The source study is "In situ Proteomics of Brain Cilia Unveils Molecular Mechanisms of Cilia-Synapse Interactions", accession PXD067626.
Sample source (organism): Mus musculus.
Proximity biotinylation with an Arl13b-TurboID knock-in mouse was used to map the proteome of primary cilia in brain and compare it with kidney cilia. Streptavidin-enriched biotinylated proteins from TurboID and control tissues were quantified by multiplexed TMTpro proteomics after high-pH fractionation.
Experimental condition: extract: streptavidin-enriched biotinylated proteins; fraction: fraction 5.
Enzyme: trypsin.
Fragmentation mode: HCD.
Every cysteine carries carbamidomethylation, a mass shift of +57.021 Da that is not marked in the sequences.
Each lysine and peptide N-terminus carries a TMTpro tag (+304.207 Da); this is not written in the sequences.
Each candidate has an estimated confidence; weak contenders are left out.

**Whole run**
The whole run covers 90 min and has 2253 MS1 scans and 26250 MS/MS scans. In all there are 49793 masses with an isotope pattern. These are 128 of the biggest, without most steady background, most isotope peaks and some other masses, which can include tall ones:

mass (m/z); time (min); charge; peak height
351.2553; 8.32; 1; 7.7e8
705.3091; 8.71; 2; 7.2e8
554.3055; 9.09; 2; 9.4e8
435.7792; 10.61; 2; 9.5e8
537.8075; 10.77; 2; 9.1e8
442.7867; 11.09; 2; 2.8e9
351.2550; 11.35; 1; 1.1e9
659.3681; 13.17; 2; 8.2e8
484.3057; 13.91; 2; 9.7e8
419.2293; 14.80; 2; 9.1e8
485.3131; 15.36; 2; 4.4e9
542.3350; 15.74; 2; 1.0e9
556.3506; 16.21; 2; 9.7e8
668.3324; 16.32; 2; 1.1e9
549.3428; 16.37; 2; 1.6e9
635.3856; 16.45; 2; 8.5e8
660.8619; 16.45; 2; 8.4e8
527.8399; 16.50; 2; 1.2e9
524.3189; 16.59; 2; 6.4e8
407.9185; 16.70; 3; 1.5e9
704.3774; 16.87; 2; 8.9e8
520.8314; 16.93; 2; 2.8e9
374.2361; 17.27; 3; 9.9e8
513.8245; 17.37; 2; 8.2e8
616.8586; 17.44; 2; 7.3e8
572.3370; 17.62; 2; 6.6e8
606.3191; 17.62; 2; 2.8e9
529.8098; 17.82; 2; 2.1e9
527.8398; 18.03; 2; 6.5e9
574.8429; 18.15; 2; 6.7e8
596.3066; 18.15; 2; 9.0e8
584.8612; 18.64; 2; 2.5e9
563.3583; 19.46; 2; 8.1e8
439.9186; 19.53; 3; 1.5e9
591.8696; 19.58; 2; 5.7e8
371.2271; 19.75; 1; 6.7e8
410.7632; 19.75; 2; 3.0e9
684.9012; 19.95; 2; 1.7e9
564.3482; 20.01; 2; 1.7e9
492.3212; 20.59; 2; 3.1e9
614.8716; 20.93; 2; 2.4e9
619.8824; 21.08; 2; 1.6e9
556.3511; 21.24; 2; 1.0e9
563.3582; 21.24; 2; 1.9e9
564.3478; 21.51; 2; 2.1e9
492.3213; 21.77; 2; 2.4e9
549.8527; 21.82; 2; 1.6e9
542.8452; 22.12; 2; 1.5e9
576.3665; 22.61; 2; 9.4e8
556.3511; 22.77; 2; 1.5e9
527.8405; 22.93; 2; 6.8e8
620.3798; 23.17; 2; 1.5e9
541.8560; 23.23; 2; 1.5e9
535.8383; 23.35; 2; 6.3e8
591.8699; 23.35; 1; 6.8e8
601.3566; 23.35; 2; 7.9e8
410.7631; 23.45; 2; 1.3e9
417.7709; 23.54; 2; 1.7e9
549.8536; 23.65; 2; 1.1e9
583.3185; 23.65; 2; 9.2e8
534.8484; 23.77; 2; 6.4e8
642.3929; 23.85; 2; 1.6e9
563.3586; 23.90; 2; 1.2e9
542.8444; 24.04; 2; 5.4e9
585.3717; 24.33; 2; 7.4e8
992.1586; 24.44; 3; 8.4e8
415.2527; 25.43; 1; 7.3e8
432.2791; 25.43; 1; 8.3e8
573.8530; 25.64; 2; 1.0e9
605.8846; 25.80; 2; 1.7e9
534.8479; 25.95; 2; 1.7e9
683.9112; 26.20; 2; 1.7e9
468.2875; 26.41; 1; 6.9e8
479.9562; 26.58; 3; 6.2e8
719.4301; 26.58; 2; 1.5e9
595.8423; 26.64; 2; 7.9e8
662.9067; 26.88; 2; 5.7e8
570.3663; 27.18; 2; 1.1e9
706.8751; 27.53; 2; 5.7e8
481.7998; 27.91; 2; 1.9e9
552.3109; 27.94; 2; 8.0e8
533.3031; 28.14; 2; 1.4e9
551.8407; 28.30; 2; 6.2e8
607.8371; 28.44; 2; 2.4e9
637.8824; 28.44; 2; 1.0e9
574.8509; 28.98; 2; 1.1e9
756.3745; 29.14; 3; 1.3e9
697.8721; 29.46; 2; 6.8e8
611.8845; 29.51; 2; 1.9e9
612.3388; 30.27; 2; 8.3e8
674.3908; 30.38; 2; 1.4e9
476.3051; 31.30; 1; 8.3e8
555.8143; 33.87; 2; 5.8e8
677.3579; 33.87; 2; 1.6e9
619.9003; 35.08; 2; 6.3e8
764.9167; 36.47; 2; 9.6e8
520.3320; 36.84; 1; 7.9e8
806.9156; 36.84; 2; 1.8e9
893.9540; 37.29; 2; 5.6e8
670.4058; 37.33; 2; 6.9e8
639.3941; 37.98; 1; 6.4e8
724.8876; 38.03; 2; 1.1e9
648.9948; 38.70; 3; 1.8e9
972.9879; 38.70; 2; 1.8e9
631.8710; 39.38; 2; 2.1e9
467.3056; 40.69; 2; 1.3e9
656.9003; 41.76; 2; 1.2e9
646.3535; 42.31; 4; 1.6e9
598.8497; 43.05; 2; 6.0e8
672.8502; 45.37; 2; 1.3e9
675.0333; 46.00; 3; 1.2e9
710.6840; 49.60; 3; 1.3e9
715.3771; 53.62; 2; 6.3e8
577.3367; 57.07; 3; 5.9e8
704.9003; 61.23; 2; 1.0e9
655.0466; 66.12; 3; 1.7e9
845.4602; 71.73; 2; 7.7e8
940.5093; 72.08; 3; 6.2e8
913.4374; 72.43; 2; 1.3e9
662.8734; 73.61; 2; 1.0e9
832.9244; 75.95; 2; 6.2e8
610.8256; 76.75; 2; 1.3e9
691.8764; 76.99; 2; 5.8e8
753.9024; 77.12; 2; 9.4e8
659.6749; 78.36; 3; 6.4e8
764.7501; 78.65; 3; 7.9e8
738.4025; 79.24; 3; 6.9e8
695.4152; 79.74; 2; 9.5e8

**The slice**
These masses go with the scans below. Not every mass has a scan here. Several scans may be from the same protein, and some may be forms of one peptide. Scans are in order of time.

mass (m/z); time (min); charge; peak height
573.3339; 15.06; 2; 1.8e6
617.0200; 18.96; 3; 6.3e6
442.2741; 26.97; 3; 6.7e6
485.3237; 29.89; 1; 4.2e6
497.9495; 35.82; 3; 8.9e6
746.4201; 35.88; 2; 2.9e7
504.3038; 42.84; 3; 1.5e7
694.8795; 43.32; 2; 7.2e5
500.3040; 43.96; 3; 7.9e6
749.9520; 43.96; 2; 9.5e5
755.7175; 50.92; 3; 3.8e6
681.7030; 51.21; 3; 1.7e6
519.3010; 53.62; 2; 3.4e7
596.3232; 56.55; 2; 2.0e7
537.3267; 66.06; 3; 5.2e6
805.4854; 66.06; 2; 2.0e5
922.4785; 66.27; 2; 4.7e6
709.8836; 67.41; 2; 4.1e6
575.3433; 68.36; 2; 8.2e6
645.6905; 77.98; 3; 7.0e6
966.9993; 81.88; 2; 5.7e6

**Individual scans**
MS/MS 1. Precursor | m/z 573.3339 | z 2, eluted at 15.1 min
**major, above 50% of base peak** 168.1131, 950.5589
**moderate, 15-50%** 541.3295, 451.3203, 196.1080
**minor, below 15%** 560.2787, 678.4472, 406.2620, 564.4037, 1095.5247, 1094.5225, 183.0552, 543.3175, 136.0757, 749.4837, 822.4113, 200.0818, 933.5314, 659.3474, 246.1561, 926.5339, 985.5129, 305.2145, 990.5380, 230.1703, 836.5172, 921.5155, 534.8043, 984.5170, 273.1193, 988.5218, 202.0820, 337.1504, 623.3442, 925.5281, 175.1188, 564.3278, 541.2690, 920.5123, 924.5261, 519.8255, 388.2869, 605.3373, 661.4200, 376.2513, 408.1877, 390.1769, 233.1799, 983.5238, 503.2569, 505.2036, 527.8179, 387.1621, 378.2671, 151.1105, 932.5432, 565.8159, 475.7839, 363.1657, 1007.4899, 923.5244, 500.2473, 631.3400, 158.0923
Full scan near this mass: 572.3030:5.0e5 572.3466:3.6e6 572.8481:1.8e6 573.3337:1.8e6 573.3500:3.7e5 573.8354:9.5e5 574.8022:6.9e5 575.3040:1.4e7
Rank 1: no peptide assigned

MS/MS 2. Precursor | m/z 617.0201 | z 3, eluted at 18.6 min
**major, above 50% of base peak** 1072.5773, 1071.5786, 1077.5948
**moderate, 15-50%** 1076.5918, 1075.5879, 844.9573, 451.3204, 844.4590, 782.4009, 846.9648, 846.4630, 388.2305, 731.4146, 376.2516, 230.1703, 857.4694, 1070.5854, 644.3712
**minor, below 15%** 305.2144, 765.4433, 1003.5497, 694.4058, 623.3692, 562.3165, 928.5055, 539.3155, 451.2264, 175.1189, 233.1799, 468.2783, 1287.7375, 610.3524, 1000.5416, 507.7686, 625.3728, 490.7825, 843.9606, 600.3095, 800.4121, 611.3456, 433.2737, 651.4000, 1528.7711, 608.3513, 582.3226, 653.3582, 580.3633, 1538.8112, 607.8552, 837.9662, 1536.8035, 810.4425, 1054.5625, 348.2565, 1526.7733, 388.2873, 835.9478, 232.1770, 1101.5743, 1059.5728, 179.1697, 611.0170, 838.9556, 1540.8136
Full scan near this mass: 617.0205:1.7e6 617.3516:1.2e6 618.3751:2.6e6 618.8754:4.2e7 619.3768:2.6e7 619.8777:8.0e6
Rank 1: QEPASKPDVNR (0.90)
Assigned peaks:
  175.1189 y1
  305.2144 tag ion
  388.2305 y3
  433.2737 b1
  562.3165 b2
  600.3095 y5
  611.0170 prec-H2O^3
  611.3456 prec-NH3^3
  625.3728 b6^2
  644.3712 y9^2
  731.4146 b8^2
  800.4121 b5-NH3
  837.9662 b10^2
  1287.7375 y9

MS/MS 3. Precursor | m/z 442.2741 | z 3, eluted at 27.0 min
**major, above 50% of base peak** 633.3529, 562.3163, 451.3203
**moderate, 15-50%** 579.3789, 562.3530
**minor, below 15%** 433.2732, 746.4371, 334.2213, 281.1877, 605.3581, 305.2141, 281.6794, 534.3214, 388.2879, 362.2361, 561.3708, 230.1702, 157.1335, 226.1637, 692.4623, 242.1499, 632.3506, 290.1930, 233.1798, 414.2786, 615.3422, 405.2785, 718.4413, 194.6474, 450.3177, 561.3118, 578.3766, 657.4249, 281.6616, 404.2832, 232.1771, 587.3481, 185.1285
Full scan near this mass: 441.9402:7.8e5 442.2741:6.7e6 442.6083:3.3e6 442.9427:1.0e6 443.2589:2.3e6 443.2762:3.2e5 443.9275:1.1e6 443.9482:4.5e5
Rank 1: GAEALQK (0.99)
Assigned peaks:
  157.1335 AL-CO internal
  185.1285 AL internal
  226.1637 y1^2
  242.1499 LQ internal
  281.6794 y2-NH3^2
  290.1930 y2^2
  305.2141 tag ion
  362.2361 b1
  405.2785 a2
  433.2732 b2
  451.3203 y1
  534.3214 a3
  561.3708 y2-H2O
  562.3163 b3
  562.3530 y2-NH3
  579.3789 y2
  605.3581 a4
  615.3422 b4-H2O
  633.3529 b4
  692.4623 y3
  718.4413 a5
  746.4371 b5

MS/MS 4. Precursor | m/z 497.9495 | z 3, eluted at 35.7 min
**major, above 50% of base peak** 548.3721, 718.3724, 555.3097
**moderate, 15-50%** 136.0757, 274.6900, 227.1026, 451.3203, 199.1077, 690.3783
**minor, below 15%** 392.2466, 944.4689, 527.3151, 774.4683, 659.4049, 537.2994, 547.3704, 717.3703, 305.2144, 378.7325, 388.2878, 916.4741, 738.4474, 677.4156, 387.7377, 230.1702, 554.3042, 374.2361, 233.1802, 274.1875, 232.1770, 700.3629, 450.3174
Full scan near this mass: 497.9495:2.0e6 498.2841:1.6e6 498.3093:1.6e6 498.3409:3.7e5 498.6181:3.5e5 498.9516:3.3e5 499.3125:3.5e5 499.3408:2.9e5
Rank 1: SYYPEPK (0.99)
Assigned peaks:
  136.0757 imm(Y)
  199.1077 PE-CO internal
  227.1026 PE internal
  274.6900 y2^2
  305.2144 tag ion
  378.7325 y4-H2O^2
  387.7377 y4^2
  392.2466 b1
  451.3203 y1
  527.3151 a2
  537.2994 b2-H2O
  548.3721 y2
  555.3097 b2
  659.4049 y3-H2O
  677.4156 y3
  690.3783 a3
  700.3629 b3-H2O
  718.3724 b3
  774.4683 y4
  916.4741 a5
  944.4689 b5

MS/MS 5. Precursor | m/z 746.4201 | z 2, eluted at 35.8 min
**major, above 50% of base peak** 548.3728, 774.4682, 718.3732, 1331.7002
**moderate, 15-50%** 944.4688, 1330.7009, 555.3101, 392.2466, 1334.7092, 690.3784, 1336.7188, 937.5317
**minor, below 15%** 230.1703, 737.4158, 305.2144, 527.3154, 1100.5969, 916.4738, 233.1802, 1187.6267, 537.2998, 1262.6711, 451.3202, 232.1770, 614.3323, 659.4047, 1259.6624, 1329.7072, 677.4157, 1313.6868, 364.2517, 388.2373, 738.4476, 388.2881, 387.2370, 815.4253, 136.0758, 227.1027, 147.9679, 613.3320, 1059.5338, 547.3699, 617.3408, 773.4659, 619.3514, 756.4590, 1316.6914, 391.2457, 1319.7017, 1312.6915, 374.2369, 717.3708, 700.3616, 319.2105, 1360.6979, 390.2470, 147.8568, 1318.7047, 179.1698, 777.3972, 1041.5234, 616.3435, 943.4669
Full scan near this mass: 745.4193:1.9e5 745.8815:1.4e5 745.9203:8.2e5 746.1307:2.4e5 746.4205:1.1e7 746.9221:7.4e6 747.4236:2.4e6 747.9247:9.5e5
The same neutral mass as scan 4, at another charge and at about the same time. The peaks in common include scan 4's b1, b2, b3, b5, y1, y2, y3 and y4.
Rank 1: SYYPEPK (0.99)
Assigned peaks:
  136.0758 imm(Y)
  227.1027 PE internal
  305.2144 tag ion
  364.2517 a1
  392.2466 b1
  451.3202 y1
  527.3154 a2
  537.2998 b2-H2O
  548.3728 y2
  555.3101 b2
  659.4047 y3-H2O
  677.4157 y3
  690.3784 a3
  700.3616 b3-H2O
  718.3732 b3
  737.4158 prec-H2O^2
  756.4590 y4-H2O
  774.4682 y4
  815.4253 b4
  916.4738 a5
  937.5317 y5
  944.4688 b5
  1041.5234 b6
  1100.5969 y6

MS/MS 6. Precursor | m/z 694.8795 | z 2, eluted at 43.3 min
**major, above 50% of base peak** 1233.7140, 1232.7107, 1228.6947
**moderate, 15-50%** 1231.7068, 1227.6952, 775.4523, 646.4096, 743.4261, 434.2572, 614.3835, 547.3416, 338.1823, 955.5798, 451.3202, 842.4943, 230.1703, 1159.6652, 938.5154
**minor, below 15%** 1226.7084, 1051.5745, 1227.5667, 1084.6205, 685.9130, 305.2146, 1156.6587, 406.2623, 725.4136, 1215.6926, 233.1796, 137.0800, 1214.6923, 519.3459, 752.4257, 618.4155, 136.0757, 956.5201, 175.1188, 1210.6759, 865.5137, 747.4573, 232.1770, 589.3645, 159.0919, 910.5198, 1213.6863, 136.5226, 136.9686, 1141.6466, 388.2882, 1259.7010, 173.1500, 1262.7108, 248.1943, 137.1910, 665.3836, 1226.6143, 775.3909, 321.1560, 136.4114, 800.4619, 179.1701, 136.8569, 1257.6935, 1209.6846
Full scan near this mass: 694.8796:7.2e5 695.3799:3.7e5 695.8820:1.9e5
Rank 1: GNIYLADYR (0.90)
Assigned peaks:
  136.0757 imm(Y)
  175.1188 y1
  305.2146 tag ion
  321.1560 y2-NH3
  338.1823 y2
  589.3645 b3
  752.4257 b4
  865.5137 b5
  1051.5745 b7

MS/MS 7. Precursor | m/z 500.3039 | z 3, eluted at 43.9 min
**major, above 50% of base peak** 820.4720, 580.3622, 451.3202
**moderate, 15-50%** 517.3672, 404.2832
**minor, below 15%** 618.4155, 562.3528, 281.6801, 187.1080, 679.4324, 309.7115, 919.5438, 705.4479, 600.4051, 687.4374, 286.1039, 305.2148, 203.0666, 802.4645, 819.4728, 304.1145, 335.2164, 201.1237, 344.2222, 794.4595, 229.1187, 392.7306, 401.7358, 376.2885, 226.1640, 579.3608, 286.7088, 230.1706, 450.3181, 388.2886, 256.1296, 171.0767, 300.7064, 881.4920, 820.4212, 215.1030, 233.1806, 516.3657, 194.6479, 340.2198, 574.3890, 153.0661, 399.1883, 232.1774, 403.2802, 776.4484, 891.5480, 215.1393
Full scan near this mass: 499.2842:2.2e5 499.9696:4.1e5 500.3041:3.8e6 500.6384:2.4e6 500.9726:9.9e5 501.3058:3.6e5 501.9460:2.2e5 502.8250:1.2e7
Rank 1: VLTSDVEK (0.99)
Assigned peaks:
  187.1080 DV-CO internal
  201.1237 VE-CO internal
  203.0666 SD internal
  215.1030 DV internal
  215.1393 LT internal
  226.1640 y1^2
  229.1187 VE internal
  281.6801 y2-H2O^2
  286.1039 TSD-H2O internal
  304.1145 TSD internal
  305.2148 tag ion
  340.2198 y3^2
  376.2885 a1
  404.2832 b1
  451.3202 y1
  517.3672 b2
  562.3528 y2-H2O
  580.3622 y2
  600.4051 b3-H2O
  618.4155 b3
  679.4324 y3
  687.4374 b4-H2O
  705.4479 b4
  776.4484 y4-H2O
  794.4595 y4
  802.4645 b5-H2O
  820.4720 b5
  881.4920 y5
  891.5480 a6
  919.5438 b6

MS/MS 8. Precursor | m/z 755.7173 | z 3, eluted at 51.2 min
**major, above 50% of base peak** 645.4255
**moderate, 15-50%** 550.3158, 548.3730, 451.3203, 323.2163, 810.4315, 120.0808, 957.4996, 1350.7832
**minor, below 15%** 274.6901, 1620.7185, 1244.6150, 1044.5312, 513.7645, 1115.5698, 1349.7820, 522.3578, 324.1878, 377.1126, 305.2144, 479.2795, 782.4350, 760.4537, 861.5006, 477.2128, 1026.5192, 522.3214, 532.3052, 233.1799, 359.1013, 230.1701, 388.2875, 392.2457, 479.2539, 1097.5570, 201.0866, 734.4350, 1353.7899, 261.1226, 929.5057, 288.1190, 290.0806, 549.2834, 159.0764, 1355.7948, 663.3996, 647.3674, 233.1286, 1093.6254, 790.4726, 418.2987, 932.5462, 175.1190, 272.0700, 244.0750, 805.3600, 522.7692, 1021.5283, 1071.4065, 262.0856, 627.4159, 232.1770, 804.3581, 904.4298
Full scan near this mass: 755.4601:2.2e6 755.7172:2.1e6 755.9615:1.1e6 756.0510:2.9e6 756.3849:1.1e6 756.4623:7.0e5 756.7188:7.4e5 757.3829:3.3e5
Rank 1: SSAPYFSAECTDPPK (0.99)
Assigned peaks:
  120.0808 imm(F)
  159.0764 SA internal
  201.0866 AE internal
  233.1286 PY-CO internal
  244.0750 CT-H2O internal
  261.1226 PY internal
  262.0856 CT internal
  272.0700 EC-H2O internal
  274.6901 y2^2
  288.1190 SAE internal
  290.0806 EC internal
  305.2144 tag ion
  323.2163 y3^2
  359.1013 CTD-H2O internal
  377.1126 CTD internal
  392.2457 b1
  451.3203 y1
  479.2795 b2
  522.3214 a3
  532.3052 b3-H2O
  548.3730 y2
  550.3158 b3
  627.4159 y3-H2O
  645.4255 y3
  647.3674 b4
  760.4537 y4
  782.4350 a5
  810.4315 b5
  861.5006 y5
  929.5057 a6
  957.4996 b6
  1021.5283 y6
  1026.5192 b7-H2O
  1044.5312 b7
  1097.5570 b8-H2O
  1115.5698 b8
  1244.6150 b9
  1620.7185 b12

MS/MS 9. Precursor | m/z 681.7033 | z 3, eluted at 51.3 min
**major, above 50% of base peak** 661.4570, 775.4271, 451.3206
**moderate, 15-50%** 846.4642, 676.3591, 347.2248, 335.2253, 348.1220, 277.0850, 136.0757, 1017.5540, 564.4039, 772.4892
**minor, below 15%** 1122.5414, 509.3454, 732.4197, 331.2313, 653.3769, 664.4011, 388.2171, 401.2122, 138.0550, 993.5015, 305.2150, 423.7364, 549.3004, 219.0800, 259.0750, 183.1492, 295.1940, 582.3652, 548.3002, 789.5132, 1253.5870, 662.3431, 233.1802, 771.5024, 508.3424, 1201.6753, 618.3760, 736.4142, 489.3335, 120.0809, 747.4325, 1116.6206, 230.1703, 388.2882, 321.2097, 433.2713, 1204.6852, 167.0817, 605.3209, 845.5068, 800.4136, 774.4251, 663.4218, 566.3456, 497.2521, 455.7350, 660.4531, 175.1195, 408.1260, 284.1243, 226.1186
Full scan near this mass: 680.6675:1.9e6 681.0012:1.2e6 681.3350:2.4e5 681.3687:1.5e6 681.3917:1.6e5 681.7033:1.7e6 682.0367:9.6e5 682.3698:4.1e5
Rank 1: QDGAVAM[+15.9949]EMQPLK isolated at M+1 (0.99)
Assigned peaks:
  219.0800 AM[+15.9949] internal
  226.1186 QP internal
  259.0750 M[+15.9949]E-H2O internal
  277.0850 M[+15.9949]E internal
  305.2150 tag ion
  331.2313 y3^2
  348.1220 AM[+15.9949]E internal
  408.1260 M[+15.9949]EM internal
  433.2713 b1
  451.3206 y1
  548.3002 b2
  549.3004 b2+i
  564.4039 y2
  605.3209 b3
  661.4570 y3
  676.3591 b4
  747.4325 a5
  771.5024 y4-H2O
  772.4892 y4-NH3
  775.4271 b5
  789.5132 y4
  846.4642 b6
  993.5015 b7
  1122.5414 b8
  1253.5870 b9

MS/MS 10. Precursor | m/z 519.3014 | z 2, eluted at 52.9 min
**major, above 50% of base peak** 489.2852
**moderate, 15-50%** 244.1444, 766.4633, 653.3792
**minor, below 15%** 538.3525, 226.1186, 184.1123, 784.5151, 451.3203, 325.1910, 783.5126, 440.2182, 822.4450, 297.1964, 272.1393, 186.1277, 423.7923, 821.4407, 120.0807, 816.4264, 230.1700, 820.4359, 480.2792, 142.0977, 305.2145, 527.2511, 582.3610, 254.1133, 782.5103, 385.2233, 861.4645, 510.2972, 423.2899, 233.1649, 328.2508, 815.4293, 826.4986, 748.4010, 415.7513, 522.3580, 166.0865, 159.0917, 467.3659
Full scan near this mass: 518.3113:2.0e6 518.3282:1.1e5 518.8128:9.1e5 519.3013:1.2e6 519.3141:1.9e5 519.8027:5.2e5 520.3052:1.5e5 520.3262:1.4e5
Rank 1: no reliable match

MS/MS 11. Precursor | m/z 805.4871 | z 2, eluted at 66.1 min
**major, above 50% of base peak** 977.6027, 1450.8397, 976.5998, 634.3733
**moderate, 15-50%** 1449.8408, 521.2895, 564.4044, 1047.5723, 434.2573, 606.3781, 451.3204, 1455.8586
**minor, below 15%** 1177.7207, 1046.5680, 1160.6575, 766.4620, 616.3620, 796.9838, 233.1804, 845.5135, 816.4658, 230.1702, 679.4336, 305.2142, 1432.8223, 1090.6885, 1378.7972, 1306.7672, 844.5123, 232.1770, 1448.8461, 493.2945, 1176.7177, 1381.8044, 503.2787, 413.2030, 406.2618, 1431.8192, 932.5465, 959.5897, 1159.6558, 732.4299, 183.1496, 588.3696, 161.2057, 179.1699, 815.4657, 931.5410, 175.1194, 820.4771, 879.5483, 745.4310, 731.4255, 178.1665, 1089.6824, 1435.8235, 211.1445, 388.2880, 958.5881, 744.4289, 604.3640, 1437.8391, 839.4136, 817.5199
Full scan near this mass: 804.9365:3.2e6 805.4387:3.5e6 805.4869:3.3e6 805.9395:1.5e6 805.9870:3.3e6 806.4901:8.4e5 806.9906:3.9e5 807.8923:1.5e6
Rank 1: ESIPLSDLK (0.99)
Assigned peaks:
  183.1496 IP-CO internal
  211.1445 IP internal
  305.2142 tag ion
  406.2618 a1
  413.2030 PLSD internal
  434.2573 b1
  451.3204 y1
  493.2945 a2
  503.2787 b2-H2O
  521.2895 b2
  564.4044 y2
  606.3781 a3
  616.3620 b3-H2O
  634.3733 b3
  679.4336 y3
  731.4255 b4
  766.4620 y4
  844.5123 b5
  879.5483 y5
  931.5410 b6
  958.5881 y6-H2O
  976.5998 y6
  1046.5680 b7
  1089.6824 y7
  1159.6558 b8
  1176.7177 y8

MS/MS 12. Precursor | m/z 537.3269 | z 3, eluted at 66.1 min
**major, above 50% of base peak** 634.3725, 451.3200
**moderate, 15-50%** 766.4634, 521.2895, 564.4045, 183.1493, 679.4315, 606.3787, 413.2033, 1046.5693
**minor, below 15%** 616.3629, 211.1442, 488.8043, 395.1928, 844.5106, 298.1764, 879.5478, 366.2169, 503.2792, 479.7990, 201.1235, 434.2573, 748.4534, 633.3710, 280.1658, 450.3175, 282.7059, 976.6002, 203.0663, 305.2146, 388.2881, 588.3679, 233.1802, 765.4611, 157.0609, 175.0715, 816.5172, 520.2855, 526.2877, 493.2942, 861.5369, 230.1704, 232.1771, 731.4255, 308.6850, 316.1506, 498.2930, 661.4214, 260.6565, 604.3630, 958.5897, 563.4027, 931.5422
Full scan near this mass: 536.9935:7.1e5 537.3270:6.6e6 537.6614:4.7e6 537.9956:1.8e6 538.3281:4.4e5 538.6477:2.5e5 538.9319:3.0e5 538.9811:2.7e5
Same neutral mass as scan 11, in a different charge state and at about the same time. The peaks in common include that scan's b6, b7, y1, y2, y3, y4, y5 and y6.
Rank 1: ESIPLSDLK (0.99)
Assigned peaks:
  175.0715 SD-CO internal
  183.1493 IP-CO internal
  201.1235 SI internal
  203.0663 SD internal
  211.1442 IP internal
  280.1658 SIP-H2O internal
  282.7059 y2^2
  298.1764 SIP internal
  305.2146 tag ion
  316.1506 LSD internal
  413.2033 PLSD internal
  434.2573 b1
  451.3200 y1
  479.7990 y6-H2O^2
  488.8043 y6^2
  493.2942 a2
  503.2792 b2-H2O
  521.2895 b2
  526.2877 PLSDL internal
  564.4045 y2
  606.3787 a3
  616.3629 b3-H2O
  634.3725 b3
  661.4214 y3-H2O
  679.4315 y3
  731.4255 b4
  748.4534 y4-H2O
  766.4634 y4
  816.5172 a5
  844.5106 b5
  861.5369 y5-H2O
  879.5478 y5
  931.5422 b6
  958.5897 y6-H2O
  976.6002 y6
  1046.5693 b7

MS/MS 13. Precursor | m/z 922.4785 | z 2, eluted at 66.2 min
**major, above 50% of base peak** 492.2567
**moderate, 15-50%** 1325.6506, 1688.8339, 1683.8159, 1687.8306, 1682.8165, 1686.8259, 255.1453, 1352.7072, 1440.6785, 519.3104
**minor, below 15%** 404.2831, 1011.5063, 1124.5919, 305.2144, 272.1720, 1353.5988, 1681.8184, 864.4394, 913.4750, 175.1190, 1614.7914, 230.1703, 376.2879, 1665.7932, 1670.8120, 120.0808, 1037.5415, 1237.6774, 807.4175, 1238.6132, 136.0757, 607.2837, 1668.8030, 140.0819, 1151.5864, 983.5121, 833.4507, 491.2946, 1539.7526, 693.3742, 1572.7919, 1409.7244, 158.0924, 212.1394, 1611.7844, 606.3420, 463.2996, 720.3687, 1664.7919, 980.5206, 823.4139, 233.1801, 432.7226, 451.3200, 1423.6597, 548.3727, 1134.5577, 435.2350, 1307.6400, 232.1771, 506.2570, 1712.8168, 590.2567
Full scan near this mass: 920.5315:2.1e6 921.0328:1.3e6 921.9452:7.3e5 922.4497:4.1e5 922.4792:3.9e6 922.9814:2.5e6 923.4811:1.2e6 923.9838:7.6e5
Rank 1: VDSSNGFLIDGYPR (0.99)
Assigned peaks:
  120.0808 imm(F)
  136.0757 imm(Y)
  158.0924 y1-NH3
  175.1190 y1
  255.1453 y2-NH3
  272.1720 y2
  305.2144 tag ion
  376.2879 a1
  404.2831 b1
  435.2350 y3
  492.2567 y4
  519.3104 b2
  590.2567 y5-NH3
  606.3420 b3
  607.2837 y5
  693.3742 b4
  720.3687 y6
  807.4175 b5
  833.4507 y7
  864.4394 b6
  913.4750 prec-H2O^2
  980.5206 y8
  983.5121 a7
  1011.5063 b7
  1037.5415 y9
  1124.5919 b8
  1134.5577 y10-NH3
  1151.5864 y10
  1237.6774 b9
  1238.6132 y11
  1307.6400 y12-H2O
  1325.6506 y12
  1352.7072 b10
  1409.7244 b11
  1423.6597 y13-NH3
  1440.6785 y13
  1572.7919 b12

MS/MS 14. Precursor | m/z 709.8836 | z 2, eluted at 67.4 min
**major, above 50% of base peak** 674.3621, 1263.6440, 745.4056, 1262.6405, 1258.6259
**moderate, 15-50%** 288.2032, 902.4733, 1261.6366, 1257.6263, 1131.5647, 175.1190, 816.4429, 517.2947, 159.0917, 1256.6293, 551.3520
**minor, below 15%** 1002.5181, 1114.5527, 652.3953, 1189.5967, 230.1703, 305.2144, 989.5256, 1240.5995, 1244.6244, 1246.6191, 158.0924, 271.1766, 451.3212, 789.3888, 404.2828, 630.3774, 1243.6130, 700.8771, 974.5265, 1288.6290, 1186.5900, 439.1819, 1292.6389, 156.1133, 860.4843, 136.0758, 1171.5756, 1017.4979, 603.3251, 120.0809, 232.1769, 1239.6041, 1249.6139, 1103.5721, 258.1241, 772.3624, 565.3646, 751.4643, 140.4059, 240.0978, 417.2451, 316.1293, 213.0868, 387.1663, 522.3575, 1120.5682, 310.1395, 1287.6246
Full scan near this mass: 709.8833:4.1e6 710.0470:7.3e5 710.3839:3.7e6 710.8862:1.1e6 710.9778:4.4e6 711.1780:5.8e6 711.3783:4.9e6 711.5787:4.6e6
Rank 1: PDIDAWELR (0.99)
Assigned peaks:
  158.0924 y1-NH3
  159.0917 imm(W)
  175.1190 y1
  258.1241 AW internal
  271.1766 y2-NH3
  288.2032 y2
  305.2144 tag ion
  316.1293 WE internal
  387.1663 AWE internal
  417.2451 y3
  517.2947 b2
  603.3251 y4
  630.3774 b3
  674.3621 y5
  700.8771 prec-H2O^2
  745.4056 b4
  772.3624 y6-NH3
  789.3888 y6
  816.4429 b5
  902.4733 y7
  974.5265 a6
  1002.5181 b6
  1017.4979 y8
  1103.5721 a7
  1131.5647 b7

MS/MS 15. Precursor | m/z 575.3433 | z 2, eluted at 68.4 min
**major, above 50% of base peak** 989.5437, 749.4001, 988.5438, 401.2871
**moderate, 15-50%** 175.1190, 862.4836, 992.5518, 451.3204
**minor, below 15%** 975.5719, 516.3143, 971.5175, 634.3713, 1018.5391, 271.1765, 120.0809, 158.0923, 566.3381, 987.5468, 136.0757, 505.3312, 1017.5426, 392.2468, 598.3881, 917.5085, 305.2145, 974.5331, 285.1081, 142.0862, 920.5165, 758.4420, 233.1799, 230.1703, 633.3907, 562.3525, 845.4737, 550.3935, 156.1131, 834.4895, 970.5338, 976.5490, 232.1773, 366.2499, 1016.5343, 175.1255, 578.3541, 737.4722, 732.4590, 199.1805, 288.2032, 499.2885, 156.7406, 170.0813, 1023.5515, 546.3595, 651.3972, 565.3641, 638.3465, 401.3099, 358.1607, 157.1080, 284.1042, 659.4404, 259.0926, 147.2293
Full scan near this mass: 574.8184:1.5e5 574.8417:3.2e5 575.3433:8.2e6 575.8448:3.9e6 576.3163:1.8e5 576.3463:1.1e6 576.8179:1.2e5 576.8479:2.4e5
Rank 1: SLEDLLR (0.90)
Assigned peaks:
  157.1080 y1-H2O
  158.0923 y1-NH3
  175.1190 y1
  271.1765 y2-NH3
  288.2032 y2
  305.2145 tag ion
  358.1607 LED internal
  392.2468 b1
  401.2871 y3
  499.2885 y4-NH3
  505.3312 b2
  516.3143 y4
  566.3381 prec-H2O^2
  634.3713 b3
  749.4001 b4
  758.4420 y6
  834.4895 a5
  862.4836 b5
  975.5719 b6

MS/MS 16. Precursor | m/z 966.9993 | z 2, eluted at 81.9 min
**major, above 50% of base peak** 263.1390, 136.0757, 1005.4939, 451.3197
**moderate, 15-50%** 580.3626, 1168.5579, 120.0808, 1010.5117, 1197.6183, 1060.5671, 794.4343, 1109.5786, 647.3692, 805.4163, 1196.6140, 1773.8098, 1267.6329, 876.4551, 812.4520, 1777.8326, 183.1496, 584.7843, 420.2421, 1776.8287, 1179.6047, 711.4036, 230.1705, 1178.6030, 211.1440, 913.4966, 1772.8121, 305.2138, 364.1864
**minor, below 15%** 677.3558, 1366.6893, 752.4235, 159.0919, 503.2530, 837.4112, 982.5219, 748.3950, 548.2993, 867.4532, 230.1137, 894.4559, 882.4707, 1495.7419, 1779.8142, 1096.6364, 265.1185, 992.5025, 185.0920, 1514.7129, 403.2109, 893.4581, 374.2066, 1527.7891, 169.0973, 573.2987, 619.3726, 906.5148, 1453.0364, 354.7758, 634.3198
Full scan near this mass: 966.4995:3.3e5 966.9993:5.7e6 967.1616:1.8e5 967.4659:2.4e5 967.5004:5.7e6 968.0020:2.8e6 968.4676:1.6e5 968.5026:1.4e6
Rank 1: DQVFSEVSPLYTPF (0.99)
Assigned peaks:
  120.0808 imm(F)
  136.0757 imm(Y)
  263.1390 y2
  305.2138 tag ion
  364.1864 y3
  374.2066 PLY internal
  420.2421 b1
  548.2993 b2
  619.3726 a3
  647.3692 b3
  794.4343 b4
  982.5219 a6
  992.5025 b6-H2O
  1010.5117 b6
  1109.5786 b7
  1178.6030 b8-H2O
  1179.6047 b8-H2O+i
  1196.6140 b8
  1197.6183 b8+i
  1495.7419 y13-H2O

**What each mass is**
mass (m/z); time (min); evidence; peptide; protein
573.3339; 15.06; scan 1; no label; -
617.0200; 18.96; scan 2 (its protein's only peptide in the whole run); QEPASKPDVNR; Prrt2 (rests on one peptide)
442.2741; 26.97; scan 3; GAEALQK; Atp2b3
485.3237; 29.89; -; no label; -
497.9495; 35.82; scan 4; SYYPEPK; Me3
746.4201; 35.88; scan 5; SYYPEPK; Me3
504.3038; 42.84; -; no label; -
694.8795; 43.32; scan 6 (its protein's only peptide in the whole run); GNIYLADYR; Alox12b (rests on one peptide)
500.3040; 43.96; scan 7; VLTSDVEK; Me3
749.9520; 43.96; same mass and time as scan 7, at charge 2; VLTSDVEK; Me3
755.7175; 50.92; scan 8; SSAPYFSAECTDPPK; Tbck
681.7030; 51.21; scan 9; QDGAVAM[+15.9949]EMQPLK isolated at M+1; Atp2b3
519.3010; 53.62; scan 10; no label; -
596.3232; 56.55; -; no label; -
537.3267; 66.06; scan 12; ESIPLSDLK; Tbck
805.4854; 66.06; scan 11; ESIPLSDLK; Tbck
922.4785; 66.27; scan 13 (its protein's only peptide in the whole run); VDSSNGFLIDGYPR; Ak1 (rests on one peptide)
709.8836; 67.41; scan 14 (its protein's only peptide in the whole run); PDIDAWELR; Cox5a (rests on one peptide)
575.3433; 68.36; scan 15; SLEDLLR; Tbck (or a close relative)
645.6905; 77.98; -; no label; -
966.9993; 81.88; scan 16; DQVFSEVSPLYTPF; Tbck

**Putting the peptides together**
- Scans 3 and 9: 2 peptides of Calcium-transporting ATPase (Atp2b3, A2ALL9). These scans cover residues 42-48 and 323-335 of its 1173 residues.
- Scans 4, 5 and 7: 2 peptides of NADP-dependent malic enzyme, mitochondrial (Me3, Q8BMF3). These scans cover residues 124-131 and 563-569 of its 604 residues.
- Scans 8, 11, 12, 15 and 16: 4 peptides of TBC domain-containing protein kinase-like protein (Tbck, Q8BM85). These scans cover residues 77-83, 270-283, 728-742 and 748-756 of its 893 residues. 1 of the peptides could also come from a close relative.